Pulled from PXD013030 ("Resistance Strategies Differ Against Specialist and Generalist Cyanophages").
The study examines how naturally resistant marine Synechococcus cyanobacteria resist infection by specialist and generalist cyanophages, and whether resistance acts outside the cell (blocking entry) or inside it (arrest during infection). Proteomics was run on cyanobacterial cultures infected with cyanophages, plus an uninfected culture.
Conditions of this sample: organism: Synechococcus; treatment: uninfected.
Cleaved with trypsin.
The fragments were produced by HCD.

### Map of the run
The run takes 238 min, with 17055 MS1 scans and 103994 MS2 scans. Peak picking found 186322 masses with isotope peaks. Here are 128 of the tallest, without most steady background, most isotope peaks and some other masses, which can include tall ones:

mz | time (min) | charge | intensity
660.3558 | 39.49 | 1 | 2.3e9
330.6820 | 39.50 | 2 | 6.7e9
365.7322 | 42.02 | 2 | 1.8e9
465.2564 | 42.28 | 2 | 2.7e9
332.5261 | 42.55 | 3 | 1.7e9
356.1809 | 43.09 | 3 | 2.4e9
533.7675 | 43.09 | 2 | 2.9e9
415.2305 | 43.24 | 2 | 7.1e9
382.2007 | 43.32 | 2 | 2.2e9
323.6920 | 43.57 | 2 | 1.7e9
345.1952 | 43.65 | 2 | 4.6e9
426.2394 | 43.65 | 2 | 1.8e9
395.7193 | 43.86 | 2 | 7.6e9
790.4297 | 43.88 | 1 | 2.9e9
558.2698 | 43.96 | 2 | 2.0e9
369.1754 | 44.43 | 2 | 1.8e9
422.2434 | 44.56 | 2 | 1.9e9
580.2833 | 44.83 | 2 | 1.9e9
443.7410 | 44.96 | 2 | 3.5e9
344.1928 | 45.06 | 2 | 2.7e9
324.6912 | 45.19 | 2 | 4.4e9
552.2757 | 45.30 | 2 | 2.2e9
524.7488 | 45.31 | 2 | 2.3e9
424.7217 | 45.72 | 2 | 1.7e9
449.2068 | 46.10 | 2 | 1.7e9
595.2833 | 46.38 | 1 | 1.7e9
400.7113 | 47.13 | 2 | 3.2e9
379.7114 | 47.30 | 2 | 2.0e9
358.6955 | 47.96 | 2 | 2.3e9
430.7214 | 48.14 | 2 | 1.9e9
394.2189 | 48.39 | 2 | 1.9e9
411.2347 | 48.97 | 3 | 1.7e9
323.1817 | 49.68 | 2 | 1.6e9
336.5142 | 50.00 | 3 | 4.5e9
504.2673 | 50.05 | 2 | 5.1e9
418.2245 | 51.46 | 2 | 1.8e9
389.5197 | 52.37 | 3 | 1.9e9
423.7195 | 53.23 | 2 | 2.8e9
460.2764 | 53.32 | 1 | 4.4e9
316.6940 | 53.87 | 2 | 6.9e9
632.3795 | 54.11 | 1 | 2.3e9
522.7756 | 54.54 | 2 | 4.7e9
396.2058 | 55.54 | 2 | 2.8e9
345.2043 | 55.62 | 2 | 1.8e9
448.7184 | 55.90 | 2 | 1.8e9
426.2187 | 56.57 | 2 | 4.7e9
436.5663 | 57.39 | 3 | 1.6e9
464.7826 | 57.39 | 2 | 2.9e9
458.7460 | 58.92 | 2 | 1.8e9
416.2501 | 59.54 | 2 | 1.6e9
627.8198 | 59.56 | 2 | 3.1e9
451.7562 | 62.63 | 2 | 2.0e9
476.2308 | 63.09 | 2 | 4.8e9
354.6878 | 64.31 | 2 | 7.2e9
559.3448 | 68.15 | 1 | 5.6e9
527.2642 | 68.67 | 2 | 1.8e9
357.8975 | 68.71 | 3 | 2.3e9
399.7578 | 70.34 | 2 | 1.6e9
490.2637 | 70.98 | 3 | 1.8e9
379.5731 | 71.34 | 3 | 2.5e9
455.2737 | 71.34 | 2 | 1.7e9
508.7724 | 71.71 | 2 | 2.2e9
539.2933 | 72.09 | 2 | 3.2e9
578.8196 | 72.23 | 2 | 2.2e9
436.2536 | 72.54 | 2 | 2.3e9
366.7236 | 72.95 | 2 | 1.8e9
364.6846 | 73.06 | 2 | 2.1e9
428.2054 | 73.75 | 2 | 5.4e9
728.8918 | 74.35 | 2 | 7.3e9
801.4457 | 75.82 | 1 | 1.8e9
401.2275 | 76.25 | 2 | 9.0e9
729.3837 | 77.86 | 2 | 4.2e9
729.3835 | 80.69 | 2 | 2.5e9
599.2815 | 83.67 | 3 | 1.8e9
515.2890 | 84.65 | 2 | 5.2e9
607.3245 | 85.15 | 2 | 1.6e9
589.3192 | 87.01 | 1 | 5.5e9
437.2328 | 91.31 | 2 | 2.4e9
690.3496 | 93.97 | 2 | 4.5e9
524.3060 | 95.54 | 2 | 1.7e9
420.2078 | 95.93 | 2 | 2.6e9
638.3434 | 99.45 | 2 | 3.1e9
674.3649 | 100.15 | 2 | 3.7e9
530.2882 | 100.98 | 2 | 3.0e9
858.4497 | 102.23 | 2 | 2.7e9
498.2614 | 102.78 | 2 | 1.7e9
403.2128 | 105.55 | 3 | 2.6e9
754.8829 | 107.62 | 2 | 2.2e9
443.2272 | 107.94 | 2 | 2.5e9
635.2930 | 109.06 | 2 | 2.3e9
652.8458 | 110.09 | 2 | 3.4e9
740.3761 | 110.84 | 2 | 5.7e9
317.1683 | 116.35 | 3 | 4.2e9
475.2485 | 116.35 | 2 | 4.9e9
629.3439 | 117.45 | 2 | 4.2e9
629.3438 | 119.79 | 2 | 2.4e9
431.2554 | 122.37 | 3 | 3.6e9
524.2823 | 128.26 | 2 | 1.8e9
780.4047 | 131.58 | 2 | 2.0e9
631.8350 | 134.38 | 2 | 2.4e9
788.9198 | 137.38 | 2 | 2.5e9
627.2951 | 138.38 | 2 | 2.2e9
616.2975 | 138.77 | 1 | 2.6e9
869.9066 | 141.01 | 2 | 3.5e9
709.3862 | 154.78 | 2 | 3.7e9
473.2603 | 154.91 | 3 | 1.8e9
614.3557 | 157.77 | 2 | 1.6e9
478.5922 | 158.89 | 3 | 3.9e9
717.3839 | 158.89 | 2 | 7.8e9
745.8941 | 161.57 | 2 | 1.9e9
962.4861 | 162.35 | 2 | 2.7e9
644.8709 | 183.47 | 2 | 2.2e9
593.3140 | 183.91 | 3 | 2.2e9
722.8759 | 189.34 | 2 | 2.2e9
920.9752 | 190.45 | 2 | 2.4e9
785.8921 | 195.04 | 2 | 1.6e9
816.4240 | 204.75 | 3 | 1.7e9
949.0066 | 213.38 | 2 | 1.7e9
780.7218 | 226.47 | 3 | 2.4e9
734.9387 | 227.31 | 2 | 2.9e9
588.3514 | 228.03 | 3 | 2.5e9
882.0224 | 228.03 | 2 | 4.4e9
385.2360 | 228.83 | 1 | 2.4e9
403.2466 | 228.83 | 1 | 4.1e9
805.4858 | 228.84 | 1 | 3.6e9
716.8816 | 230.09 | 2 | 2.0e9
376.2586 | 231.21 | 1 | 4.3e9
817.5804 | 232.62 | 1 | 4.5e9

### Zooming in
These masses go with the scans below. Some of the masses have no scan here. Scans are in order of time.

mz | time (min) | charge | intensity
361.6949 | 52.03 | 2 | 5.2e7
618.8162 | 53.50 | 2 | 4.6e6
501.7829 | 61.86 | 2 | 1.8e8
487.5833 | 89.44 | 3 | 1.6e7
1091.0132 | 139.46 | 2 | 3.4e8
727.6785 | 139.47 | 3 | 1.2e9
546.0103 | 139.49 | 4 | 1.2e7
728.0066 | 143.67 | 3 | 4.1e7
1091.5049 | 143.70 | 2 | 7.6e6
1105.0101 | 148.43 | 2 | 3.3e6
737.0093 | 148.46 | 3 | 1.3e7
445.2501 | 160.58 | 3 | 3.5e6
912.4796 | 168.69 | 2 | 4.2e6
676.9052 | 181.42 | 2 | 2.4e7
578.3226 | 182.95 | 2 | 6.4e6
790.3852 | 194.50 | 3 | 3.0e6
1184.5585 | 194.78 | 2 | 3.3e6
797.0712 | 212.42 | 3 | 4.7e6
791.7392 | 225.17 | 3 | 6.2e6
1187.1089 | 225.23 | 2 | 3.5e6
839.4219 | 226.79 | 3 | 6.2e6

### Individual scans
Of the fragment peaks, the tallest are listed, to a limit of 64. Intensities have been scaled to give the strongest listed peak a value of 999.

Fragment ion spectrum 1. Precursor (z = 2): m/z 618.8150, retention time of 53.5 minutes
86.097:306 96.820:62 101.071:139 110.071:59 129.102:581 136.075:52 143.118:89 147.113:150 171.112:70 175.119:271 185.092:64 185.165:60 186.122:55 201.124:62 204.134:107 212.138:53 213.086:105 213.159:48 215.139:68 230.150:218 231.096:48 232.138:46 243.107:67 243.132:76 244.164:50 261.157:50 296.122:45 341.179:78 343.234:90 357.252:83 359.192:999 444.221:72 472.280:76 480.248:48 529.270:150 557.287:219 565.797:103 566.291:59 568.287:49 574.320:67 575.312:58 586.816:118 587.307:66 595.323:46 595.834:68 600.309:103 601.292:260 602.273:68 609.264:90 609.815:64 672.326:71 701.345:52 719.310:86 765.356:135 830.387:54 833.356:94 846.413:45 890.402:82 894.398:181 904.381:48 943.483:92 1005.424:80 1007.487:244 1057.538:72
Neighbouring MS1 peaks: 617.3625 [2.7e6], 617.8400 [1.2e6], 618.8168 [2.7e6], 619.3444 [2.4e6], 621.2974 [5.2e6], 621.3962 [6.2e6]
ID: TKLEGVTM(ox)EGR 0.99
Explained peaks: {"86.097": "imm. L/I", "175.119": "y_1", "212.138": "b_2-H2O", "230.150": "b_2", "232.138": "y_2", "343.234": "b_3", "444.221": "y_4-CH4SO", "472.280": "b_4", "568.287": "y_10 2+", "586.816": "parent-CH4SO 2+", "609.264": "y_5", "609.815": "parent-H2O 2+", "765.356": "y_7", "894.398": "y_8", "943.483": "y_9-CH4SO", "1007.487": "y_9"}

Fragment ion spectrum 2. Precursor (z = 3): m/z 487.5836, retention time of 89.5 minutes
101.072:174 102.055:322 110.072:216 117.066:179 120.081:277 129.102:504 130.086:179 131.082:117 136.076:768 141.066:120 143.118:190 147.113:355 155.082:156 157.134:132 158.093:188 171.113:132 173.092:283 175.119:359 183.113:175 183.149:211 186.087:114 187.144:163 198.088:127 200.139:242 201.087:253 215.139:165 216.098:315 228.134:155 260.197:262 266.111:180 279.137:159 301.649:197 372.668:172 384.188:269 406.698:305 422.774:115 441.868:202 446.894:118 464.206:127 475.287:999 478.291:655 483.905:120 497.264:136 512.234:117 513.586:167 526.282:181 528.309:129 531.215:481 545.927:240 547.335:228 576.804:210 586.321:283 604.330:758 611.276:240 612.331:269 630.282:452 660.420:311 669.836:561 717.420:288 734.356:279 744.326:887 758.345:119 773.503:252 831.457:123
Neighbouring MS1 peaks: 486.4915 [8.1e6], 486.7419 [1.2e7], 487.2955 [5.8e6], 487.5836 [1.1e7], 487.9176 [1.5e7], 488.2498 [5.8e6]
ID: (cam)-SDRDVNLESQLK 0.65
Explained peaks: {"101.072": "imm. Q", "102.055": "imm. E", "117.066": "a_1", "129.102": "y_1-H2O", "130.086": "y_1-NH3", "147.113": "y_1", "260.197": "y_2", "266.111": "b_4 2+", "372.668": "b_6 2+", "475.287": "y_4", "531.215": "b_4", "586.321": "y_5-H2O", "604.330": "y_5", "630.282": "b_5", "717.420": "y_6", "744.326": "b_6", "831.457": "y_7"}

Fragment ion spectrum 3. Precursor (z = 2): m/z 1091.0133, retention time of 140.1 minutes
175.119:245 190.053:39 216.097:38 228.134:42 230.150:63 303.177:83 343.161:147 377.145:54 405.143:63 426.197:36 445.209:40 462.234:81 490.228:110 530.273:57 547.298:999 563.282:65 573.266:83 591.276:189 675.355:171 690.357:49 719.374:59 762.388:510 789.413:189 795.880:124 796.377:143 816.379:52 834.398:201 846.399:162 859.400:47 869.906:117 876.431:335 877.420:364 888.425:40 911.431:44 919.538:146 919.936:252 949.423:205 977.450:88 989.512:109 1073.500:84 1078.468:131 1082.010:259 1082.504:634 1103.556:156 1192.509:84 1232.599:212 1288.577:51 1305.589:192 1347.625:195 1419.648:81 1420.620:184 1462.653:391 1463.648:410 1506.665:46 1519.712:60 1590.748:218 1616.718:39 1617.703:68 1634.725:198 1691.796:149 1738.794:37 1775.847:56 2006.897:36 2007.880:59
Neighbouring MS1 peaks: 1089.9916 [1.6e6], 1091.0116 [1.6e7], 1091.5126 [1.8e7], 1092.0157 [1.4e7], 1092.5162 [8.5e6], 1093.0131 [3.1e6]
ID: GGLDFTKDDENINSQPFQR 0.99
Explained peaks: {"175.119": "y_1", "216.097": "int. SQ", "228.134": "b_3", "230.150": "int. TK", "303.177": "y_2", "343.161": "b_4", "462.234": "a_5", "490.228": "b_5", "530.273": "y_4-NH3", "547.298": "y_4", "563.282": "a_6", "573.266": "b_6-H2O", "591.276": "b_6", "675.355": "y_5", "719.374": "b_7", "762.388": "y_6", "795.880": "y_13 2+", "796.377": "y_13 2+ isotope", "816.379": "b_8-H2O", "834.398": "b_8", "846.399": "y_14 2+", "859.400": "y_7-NH3", "876.431": "y_7", "919.936": "y_15 2+", "949.423": "b_9", "977.450": "y_16 2+", "989.512": "y_8", "1078.468": "b_10", "1082.010": "parent-H2O 2+", "1082.504": "parent-NH3 2+", "1103.556": "y_9", "1192.509": "b_11", "1232.599": "y_10", "1288.577": "b_12-NH3", "1305.589": "b_12", "1347.625": "y_11", "1419.648": "b_13", "1462.653": "y_12", "1463.648": "y_12 isotope", "1506.665": "b_14", "1590.748": "y_13", "1616.718": "b_15-H2O", "1617.703": "b_15-NH3", "1634.725": "b_15", "1691.796": "y_14", "2006.897": "b_18"}

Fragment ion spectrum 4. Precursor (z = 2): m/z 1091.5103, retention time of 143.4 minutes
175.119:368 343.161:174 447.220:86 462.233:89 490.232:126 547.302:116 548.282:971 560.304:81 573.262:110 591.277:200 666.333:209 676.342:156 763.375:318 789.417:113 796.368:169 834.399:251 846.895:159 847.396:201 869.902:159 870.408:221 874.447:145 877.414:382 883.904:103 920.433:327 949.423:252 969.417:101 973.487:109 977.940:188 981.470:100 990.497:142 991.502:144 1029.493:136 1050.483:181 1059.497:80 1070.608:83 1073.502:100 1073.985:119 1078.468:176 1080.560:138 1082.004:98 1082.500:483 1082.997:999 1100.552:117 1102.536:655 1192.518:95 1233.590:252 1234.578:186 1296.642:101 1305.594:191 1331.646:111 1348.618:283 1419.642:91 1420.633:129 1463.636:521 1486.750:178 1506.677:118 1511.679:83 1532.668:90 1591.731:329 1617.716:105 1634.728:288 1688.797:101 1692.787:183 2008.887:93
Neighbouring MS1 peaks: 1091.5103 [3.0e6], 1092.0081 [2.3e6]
Relative to scan 3, the neutral mass is about 0.99 Da heavier. Recurring here: scan 3's b_9, b_10, b_11, b_12, b_13, b_14, b_15 and y_1. Moved by the same mass: that scan's y_4 to 548.282, y_5 to 676.342, y_6 to 763.375, y_7 to 877.414, y_8 to 990.497.
ID: GGLDFTKDDENINSQPFQ(deam)R 0.95
Explained peaks: {"175.119": "y_1", "343.161": "b_4", "462.233": "a_5", "490.232": "b_5", "548.282": "y_4", "573.262": "b_6-H2O", "591.277": "b_6", "676.342": "y_5", "763.375": "y_6", "796.368": "y_13 2+", "834.399": "b_8", "846.895": "y_14 2+", "847.396": "y_14 2+ isotope", "877.414": "y_7", "920.433": "y_15 2+", "949.423": "b_9", "977.940": "y_16 2+", "990.497": "y_8", "991.502": "y_8 isotope", "1078.468": "b_10", "1082.500": "parent-H2O 2+", "1082.997": "parent-NH3 2+", "1192.518": "b_11", "1233.590": "y_10", "1305.594": "b_12", "1348.618": "y_11", "1419.642": "b_13", "1420.633": "b_13 isotope", "1463.636": "y_12", "1506.677": "b_14", "1591.731": "y_13", "1617.716": "b_15-NH3", "1634.728": "b_15", "1692.787": "y_14"}

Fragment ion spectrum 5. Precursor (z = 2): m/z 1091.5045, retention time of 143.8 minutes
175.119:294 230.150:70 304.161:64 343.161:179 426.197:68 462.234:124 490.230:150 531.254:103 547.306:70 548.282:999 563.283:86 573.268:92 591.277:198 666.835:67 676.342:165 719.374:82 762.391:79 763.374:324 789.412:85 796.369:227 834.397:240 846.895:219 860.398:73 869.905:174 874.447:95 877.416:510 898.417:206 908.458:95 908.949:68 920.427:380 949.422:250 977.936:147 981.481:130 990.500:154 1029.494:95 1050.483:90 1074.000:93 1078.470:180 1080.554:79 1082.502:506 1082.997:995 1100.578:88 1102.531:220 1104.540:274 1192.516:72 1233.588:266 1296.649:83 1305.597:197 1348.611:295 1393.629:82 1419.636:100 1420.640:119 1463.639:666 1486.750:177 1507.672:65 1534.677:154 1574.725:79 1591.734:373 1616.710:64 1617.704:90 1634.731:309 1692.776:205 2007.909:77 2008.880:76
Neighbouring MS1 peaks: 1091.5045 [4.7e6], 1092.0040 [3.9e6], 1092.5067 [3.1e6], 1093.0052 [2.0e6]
Same precursor as scan 4 and at about the same time. Shared peaks include that scan's y_11, y_12, y_13, y_13 2+, y_14, y_14 2+, y_15 2+ and y_16 2+.
ID: GGLDFTKDDENINSQPFQ(deam)R 0.99
Explained peaks: {"175.119": "y_1", "230.150": "int. TK", "304.161": "y_2", "343.161": "b_4", "462.234": "a_5", "490.230": "b_5", "531.254": "y_4-NH3", "548.282": "y_4", "563.283": "a_6", "573.268": "b_6-H2O", "591.277": "b_6", "676.342": "y_5", "719.374": "b_7", "763.374": "y_6", "796.369": "y_13 2+", "834.397": "b_8", "846.895": "y_14 2+", "877.416": "y_7", "920.427": "y_15 2+", "949.422": "b_9", "977.936": "y_16 2+", "990.500": "y_8", "1078.470": "b_10", "1082.502": "parent-H2O 2+", "1082.997": "parent-NH3 2+", "1104.540": "y_9", "1192.516": "b_11", "1233.588": "y_10", "1305.597": "b_12", "1348.611": "y_11", "1419.636": "b_13", "1420.640": "b_13 isotope", "1463.639": "y_12", "1591.734": "y_13", "1616.710": "b_15-H2O", "1617.704": "b_15-NH3", "1634.731": "b_15", "1692.776": "y_14", "2007.909": "b_18"}

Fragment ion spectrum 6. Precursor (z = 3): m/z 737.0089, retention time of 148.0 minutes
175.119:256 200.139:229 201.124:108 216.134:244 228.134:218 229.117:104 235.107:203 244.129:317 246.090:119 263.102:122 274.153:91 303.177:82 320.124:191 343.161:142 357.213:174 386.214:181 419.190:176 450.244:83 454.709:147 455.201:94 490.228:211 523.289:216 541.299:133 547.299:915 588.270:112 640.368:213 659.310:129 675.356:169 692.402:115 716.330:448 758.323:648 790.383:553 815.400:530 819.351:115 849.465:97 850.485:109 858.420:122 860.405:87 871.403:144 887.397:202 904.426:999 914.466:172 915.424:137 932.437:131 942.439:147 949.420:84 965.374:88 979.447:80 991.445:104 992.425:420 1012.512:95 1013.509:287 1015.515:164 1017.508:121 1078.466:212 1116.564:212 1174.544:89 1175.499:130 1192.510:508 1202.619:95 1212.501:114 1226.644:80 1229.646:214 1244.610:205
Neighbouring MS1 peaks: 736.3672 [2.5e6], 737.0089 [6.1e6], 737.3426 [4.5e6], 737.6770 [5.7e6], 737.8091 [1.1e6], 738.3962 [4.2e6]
Against scan 3, this peptide measures about 27.99 Da heavier. Shared peaks include that scan's b_5, b_9, b_10, b_11, y_1, y_2, y_4 and y_5. Shifted by that mass, divided by the ion's charge: that scan's y_6 to 790.383, y_7 to 904.426, y_8 to 1017.508, y_14 2+ to 860.405, y_16 2+ to 991.445.
ID: GGLDFTKDDENINS(fo)QPFQR 0.90
Explained peaks: {"175.119": "y_1", "200.139": "a_3", "201.124": "int. LD-CO", "216.134": "int. KD-CO", "228.134": "b_3", "229.117": "int. LD", "235.107": "int. DF-CO", "244.129": "int. KD", "263.102": "int. DF", "274.153": "y_4 2+", "303.177": "y_2", "343.161": "b_4", "450.244": "y_3", "490.228": "b_5", "547.299": "y_4", "675.356": "y_5", "790.383": "y_6", "860.405": "y_14 2+", "887.397": "y_7-NH3", "904.426": "y_7", "949.420": "b_9", "991.445": "y_16 2+", "1017.508": "y_8", "1078.466": "b_10", "1192.510": "b_11"}

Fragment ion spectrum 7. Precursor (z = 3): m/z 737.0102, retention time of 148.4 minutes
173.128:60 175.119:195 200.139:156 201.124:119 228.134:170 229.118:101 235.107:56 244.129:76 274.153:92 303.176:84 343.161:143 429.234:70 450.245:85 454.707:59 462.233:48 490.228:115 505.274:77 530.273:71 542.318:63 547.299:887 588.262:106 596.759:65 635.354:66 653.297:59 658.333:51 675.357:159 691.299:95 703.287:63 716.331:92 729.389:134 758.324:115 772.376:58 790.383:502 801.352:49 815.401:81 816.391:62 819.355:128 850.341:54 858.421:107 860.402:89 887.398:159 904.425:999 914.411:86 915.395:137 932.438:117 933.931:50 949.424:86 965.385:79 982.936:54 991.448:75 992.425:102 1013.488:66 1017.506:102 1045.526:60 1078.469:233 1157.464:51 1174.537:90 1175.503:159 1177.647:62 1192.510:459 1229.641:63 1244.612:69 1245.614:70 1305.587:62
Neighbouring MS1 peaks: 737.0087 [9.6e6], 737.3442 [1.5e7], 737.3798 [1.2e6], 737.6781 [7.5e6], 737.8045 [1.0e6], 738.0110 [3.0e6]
The same precursor as scan 6 and at about the same time. Recurring here: scan 6's y_4, y_4 2+, y_5, y_6, y_7, y_8, y_14 2+ and y_16 2+.
ID: GGLDFTKDDENINS(fo)QPFQR 0.90
Explained peaks: {"175.119": "y_1", "200.139": "a_3", "201.124": "int. LD-CO", "228.134": "b_3", "229.118": "int. LD", "244.129": "int. KD", "274.153": "y_4 2+", "303.176": "y_2", "343.161": "b_4", "450.245": "y_3", "462.233": "a_5", "490.228": "b_5", "530.273": "y_4-NH3", "547.299": "y_4", "596.759": "b_11 2+", "653.297": "b_12 2+", "658.333": "y_5-NH3", "675.357": "y_5", "772.376": "y_6-H2O", "790.383": "y_6", "816.391": "b_8-H2O", "860.402": "y_14 2+", "887.398": "y_7-NH3", "904.425": "y_7", "933.931": "y_15 2+", "949.424": "b_9", "982.936": "y_16-NH3 2+", "991.448": "y_16 2+", "1017.506": "y_8", "1078.469": "b_10", "1192.510": "b_11", "1305.587": "b_12"}

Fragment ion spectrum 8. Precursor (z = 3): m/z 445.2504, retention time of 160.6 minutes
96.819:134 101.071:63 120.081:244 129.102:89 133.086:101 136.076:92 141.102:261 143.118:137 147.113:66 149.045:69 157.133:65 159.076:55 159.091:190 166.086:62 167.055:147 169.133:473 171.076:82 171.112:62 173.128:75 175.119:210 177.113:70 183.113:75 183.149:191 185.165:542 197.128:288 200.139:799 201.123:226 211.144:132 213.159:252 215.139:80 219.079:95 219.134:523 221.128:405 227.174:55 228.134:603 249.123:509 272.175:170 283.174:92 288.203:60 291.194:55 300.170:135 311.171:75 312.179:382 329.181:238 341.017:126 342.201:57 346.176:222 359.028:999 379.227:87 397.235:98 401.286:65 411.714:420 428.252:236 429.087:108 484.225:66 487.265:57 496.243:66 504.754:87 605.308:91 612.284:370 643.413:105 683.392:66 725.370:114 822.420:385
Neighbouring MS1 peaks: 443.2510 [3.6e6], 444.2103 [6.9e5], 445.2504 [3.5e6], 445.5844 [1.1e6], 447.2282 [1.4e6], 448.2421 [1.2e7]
ID: LVIWPLGAGDHR 0.99
Explained peaks: {"159.091": "imm. W", "175.119": "y_1", "185.165": "a_2", "213.159": "b_2", "312.179": "y_2", "411.714": "y_8 2+", "484.225": "y_4", "496.243": "y_9-NH3 2+", "504.754": "y_9 2+", "612.284": "y_6", "725.370": "y_7", "822.420": "y_8"}

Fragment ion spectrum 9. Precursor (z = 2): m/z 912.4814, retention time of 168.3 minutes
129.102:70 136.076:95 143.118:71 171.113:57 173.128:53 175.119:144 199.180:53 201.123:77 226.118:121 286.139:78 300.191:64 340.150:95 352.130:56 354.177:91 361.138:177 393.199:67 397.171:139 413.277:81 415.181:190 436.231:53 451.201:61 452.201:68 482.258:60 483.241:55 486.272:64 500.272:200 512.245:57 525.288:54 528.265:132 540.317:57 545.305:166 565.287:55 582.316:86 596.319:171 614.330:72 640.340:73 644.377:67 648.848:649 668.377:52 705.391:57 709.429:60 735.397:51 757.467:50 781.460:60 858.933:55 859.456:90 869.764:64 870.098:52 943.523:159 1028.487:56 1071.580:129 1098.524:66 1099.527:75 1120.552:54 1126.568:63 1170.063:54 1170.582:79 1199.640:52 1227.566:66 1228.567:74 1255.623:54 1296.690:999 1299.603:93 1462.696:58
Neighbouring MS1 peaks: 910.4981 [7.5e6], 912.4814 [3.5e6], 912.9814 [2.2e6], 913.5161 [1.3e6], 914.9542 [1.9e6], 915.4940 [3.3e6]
ID: EDLGLPQQGELVGEAIR 0.99
Explained peaks: {"143.118": "int. LG-CO", "171.113": "int. LG", "175.119": "y_1", "226.118": "int. PQ", "286.139": "int. DLG", "340.150": "b_3-H2O", "354.177": "int. PQQ", "397.171": "b_4-H2O", "415.181": "b_4", "500.272": "a_5", "528.265": "b_5", "545.305": "y_5", "640.340": "y_12-NH3 2+", "644.377": "y_6", "648.848": "y_12 2+", "705.391": "y_13 2+", "943.523": "y_9", "1071.580": "y_10", "1199.640": "y_11", "1296.690": "y_12"}

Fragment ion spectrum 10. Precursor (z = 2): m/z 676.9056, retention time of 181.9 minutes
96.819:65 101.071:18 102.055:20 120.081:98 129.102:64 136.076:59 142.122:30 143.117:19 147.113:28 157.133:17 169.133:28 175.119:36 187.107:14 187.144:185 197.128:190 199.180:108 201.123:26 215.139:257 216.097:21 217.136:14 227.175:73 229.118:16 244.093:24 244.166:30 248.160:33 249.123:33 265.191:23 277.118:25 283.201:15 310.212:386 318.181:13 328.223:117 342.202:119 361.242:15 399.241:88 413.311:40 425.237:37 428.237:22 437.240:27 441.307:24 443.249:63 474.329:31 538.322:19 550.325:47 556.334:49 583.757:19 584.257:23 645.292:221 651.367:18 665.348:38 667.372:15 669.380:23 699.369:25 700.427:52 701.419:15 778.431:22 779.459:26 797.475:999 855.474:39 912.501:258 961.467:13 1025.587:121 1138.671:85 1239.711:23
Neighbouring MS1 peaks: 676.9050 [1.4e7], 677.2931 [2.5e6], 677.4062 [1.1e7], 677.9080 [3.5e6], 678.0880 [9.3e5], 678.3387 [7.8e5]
ID: ITLLDPPELITK 0.99
Explained peaks: {"102.055": "imm. E", "129.102": "y_1-H2O", "147.113": "y_1", "187.144": "a_2", "197.128": "b_2-H2O", "199.180": "int. LL-CO", "201.123": "int. LD-CO", "215.139": "b_2", "227.175": "int. LL", "229.118": "int. LD", "248.160": "y_2", "310.212": "b_3-H2O", "328.223": "b_3", "342.202": "y_6-NH3 2+", "361.242": "y_3", "399.241": "y_7 2+", "413.311": "a_4", "437.240": "int. PPEL", "441.307": "b_4", "443.249": "int. TLLD", "474.329": "y_4", "538.322": "b_5-H2O", "550.325": "int. PPELI", "556.334": "b_5", "651.367": "int. PPELIT", "700.427": "y_6", "779.459": "y_7-H2O", "797.475": "y_7", "912.501": "y_8", "1025.587": "y_9", "1138.671": "y_10", "1239.711": "y_11"}

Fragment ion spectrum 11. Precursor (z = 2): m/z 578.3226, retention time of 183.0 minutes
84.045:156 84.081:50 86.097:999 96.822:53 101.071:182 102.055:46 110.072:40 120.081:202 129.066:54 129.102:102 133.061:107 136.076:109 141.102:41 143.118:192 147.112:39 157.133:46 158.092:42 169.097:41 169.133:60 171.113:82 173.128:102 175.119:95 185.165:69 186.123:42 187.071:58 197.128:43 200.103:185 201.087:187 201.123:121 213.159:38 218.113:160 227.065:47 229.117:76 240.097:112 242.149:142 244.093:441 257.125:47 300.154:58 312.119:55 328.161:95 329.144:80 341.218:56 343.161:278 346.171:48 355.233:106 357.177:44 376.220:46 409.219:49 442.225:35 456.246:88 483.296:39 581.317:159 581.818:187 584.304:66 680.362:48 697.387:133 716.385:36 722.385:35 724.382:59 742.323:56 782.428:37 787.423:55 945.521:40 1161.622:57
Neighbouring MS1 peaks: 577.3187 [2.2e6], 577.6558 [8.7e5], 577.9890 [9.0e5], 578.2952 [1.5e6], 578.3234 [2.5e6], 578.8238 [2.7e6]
ID: DQVIQLLQQA 0.99
Explained peaks: {"84.045": "imm. Q-NH3", "86.097": "imm. L/I", "101.071": "imm. Q", "200.103": "y_2-H2O", "201.087": "y_2-NH3", "218.113": "y_2", "227.065": "b_2-NH3", "244.093": "b_2", "328.161": "y_3-H2O", "329.144": "y_3-NH3", "341.218": "int. QVI", "343.161": "b_3", "346.171": "y_3", "355.233": "int. IQL", "442.225": "y_4-NH3", "456.246": "b_4", "584.304": "b_5", "680.362": "b_6-NH3", "697.387": "b_6"}

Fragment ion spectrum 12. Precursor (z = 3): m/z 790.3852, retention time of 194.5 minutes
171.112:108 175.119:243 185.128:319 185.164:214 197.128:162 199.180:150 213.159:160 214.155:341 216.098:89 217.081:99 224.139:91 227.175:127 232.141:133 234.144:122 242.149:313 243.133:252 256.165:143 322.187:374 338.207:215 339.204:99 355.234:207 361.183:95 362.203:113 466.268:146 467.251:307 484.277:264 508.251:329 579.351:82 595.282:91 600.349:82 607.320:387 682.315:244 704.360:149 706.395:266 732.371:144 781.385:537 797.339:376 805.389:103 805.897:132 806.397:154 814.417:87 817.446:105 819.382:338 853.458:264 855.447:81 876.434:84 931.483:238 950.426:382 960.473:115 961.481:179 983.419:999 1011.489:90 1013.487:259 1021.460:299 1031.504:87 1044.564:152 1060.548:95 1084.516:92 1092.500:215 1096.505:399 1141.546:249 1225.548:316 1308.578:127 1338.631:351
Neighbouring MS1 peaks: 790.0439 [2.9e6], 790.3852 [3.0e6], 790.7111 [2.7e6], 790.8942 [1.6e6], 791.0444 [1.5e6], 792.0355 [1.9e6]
ID: ALAPSC(cam)LTFVSEAAMDNDIQSK with an M+1 precursor 0.90
Explained peaks: {"185.128": "b_2", "234.144": "y_2", "256.165": "b_3", "362.203": "y_3", "704.360": "y_6", "814.417": "b_8", "819.382": "y_7", "950.426": "y_8", "961.481": "b_9", "1021.460": "y_9", "1060.548": "b_10", "1092.500": "y_10", "1308.578": "y_12"}

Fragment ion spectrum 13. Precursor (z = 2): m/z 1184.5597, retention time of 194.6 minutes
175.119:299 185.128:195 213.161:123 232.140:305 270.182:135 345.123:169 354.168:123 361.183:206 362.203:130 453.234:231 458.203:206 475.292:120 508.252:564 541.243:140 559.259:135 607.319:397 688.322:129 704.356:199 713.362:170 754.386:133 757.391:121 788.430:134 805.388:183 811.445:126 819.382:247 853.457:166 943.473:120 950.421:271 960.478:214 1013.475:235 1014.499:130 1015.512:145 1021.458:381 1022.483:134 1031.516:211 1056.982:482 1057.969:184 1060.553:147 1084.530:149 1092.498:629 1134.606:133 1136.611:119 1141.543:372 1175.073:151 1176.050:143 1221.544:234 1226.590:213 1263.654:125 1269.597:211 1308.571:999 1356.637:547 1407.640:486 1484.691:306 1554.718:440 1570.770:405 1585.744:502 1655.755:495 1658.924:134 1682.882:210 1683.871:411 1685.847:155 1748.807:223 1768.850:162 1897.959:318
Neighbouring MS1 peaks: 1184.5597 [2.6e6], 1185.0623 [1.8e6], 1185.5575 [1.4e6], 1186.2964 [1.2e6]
ID: ALAPSC(cam)LTFVSEAAMDNDIQSK 0.99
Explained peaks: {"185.128": "b_2", "345.123": "int. PSC(cam)", "362.203": "y_3", "458.203": "int. PSC(cam)L", "475.292": "y_4", "704.356": "y_6", "713.362": "b_7", "819.382": "y_7", "943.473": "b_9-H2O", "950.421": "y_8", "1021.458": "y_9", "1056.982": "y_19 2+", "1060.553": "b_10", "1092.498": "y_10", "1176.050": "parent-NH3 2+", "1221.544": "y_11", "1308.571": "y_12", "1407.640": "y_13", "1554.718": "y_14", "1655.755": "y_15", "1768.850": "y_16"}

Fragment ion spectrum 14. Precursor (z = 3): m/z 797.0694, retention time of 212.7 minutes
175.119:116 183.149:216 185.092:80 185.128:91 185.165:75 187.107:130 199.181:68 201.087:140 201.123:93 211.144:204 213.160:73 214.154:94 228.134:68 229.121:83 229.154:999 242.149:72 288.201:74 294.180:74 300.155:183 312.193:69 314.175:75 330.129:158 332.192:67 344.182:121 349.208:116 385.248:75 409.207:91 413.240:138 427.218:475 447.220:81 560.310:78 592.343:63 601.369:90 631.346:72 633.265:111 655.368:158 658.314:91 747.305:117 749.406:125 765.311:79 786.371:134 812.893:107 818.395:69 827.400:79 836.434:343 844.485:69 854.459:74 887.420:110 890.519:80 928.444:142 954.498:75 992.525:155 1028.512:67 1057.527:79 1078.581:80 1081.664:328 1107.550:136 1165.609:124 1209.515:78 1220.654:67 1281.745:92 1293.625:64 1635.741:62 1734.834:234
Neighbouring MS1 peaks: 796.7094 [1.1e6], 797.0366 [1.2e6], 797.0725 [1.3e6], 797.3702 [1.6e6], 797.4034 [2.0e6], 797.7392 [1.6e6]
ID: LADLIEQAVEHPDM(ox)GVPLTDPI 0.90
Explained peaks: {"185.128": "b_2", "211.144": "y_2-H2O", "229.154": "y_2", "294.180": "int. PLT-H2O", "300.155": "b_3", "312.193": "int. PLT", "344.182": "y_3", "413.240": "b_4", "427.218": "y_4-H2O", "655.368": "b_6", "854.459": "b_8", "1734.834": "b_16"}

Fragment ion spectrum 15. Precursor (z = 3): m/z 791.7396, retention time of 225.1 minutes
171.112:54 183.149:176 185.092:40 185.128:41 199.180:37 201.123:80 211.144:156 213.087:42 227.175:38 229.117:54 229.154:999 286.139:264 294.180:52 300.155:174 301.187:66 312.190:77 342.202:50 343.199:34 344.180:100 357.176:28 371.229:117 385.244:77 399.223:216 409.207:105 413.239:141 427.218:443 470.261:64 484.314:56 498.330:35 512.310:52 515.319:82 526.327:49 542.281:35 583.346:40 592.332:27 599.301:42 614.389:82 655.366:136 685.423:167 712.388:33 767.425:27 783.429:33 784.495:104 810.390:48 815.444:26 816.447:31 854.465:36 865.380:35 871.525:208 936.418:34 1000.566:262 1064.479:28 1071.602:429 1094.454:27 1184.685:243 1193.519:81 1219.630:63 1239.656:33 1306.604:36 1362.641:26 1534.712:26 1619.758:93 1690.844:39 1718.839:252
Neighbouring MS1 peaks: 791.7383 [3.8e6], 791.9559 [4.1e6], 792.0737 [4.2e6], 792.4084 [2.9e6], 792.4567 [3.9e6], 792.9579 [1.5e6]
Compared with scan 14, this peptide measures about 15.99 Da lighter. The peaks in common include that scan's b_2, b_3, b_4, b_6, b_8, y_2 and y_3. Shifted by that mass: that scan's b_16 to 1718.839.
ID: LADLIEQAVEHPDMGVPLTDPI 0.99
Explained peaks: {"185.128": "b_2", "211.144": "y_2-H2O", "229.154": "y_2", "294.180": "int. PLT-H2O", "300.155": "b_3", "312.190": "int. PLT", "342.202": "int. DLI", "344.180": "y_3", "385.244": "a_4", "413.239": "b_4", "427.218": "y_4-H2O", "498.330": "a_5", "526.327": "b_5", "655.366": "b_6", "783.429": "b_7", "810.390": "b_15 2+", "854.465": "b_8", "1219.630": "b_11", "1619.758": "b_15", "1690.844": "a_16", "1718.839": "b_16"}
Probably co-isolated: GIDILAESVAVTLGPK (2+, m/z 791.96): b_2 171.112, b_3 286.139, y_3 301.187, b_4 399.223, b_5 512.310, y_5 515.319, b_6 583.346, y_6 614.389, y_7 685.423, b_7 712.388, y_8 784.495, y_9 871.525, y_10 1000.566, y_11 1071.602, y_12 1184.685

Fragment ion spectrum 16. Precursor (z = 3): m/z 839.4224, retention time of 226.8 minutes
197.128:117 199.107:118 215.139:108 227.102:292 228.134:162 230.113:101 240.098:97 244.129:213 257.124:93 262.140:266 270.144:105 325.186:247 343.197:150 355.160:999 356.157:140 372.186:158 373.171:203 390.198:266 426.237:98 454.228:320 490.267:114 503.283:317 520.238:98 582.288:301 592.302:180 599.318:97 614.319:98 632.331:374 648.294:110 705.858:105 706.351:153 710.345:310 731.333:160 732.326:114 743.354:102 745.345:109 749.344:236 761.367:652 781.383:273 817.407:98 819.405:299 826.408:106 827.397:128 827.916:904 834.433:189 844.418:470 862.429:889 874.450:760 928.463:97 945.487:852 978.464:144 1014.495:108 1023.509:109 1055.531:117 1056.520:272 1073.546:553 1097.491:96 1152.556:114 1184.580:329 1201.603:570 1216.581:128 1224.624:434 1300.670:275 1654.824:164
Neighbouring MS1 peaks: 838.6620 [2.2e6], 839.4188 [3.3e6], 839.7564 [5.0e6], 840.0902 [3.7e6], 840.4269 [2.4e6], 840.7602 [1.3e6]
ID: ITQFTDGVPEQVQQALEELQDK 0.99
Explained peaks: {"197.128": "b_2-H2O", "199.107": "int. PE-CO", "215.139": "b_2", "227.102": "int. PE", "228.134": "int. QV", "230.113": "int. TQ", "244.129": "y_2-H2O", "257.124": "int. QQ", "262.140": "y_2", "325.186": "b_3-H2O", "343.197": "b_3", "355.160": "int. PEQ", "372.186": "y_3-H2O", "373.171": "y_3-NH3", "390.198": "y_3", "454.228": "int. VPEQ", "490.267": "b_4", "503.283": "y_4", "582.288": "int. PEQVQ", "592.302": "y_10-H2O 2+", "614.319": "y_5-H2O", "705.858": "y_12-H2O 2+", "710.345": "int. PEQVQQ", "743.354": "y_6-H2O", "745.345": "b_7-H2O", "761.367": "y_6", "819.405": "y_14-NH3 2+", "827.916": "y_14 2+", "834.433": "a_8", "844.418": "b_8-H2O", "862.429": "b_8", "874.450": "y_7", "928.463": "y_8-NH3", "945.487": "y_8", "1055.531": "y_9-H2O", "1056.520": "y_9-NH3", "1073.546": "y_9", "1184.580": "y_10-NH3", "1201.603": "y_10", "1216.581": "b_11", "1300.670": "y_11", "1654.824": "y_14"}

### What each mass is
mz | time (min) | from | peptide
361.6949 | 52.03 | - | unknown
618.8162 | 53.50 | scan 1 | TKLEGVTM(ox)EGR
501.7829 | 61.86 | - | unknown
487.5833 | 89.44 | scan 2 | (cam)-SDRDVNLESQLK (uncertain)
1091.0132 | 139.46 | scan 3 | GGLDFTKDDENINSQPFQR
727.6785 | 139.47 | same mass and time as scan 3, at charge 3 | GGLDFTKDDENINSQPFQR
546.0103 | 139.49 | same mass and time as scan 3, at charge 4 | GGLDFTKDDENINSQPFQR
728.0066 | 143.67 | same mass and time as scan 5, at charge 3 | GGLDFTKDDENINSQPFQ(deam)R
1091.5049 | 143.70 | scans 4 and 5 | GGLDFTKDDENINSQPFQ(deam)R
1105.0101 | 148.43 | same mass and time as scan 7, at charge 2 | GGLDFTKDDENINS(fo)QPFQR
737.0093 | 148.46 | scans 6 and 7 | GGLDFTKDDENINS(fo)QPFQR
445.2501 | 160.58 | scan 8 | LVIWPLGAGDHR
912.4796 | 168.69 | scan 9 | EDLGLPQQGELVGEAIR
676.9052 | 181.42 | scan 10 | ITLLDPPELITK
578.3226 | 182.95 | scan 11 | DQVIQLLQQA
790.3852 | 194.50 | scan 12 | ALAPSC(cam)LTFVSEAAMDNDIQSK with an M+1 precursor
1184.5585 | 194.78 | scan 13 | ALAPSC(cam)LTFVSEAAMDNDIQSK
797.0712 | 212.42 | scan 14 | LADLIEQAVEHPDM(ox)GVPLTDPI
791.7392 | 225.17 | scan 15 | LADLIEQAVEHPDMGVPLTDPI
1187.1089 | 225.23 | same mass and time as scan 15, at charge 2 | LADLIEQAVEHPDMGVPLTDPI
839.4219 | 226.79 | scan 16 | ITQFTDGVPEQVQQALEELQDK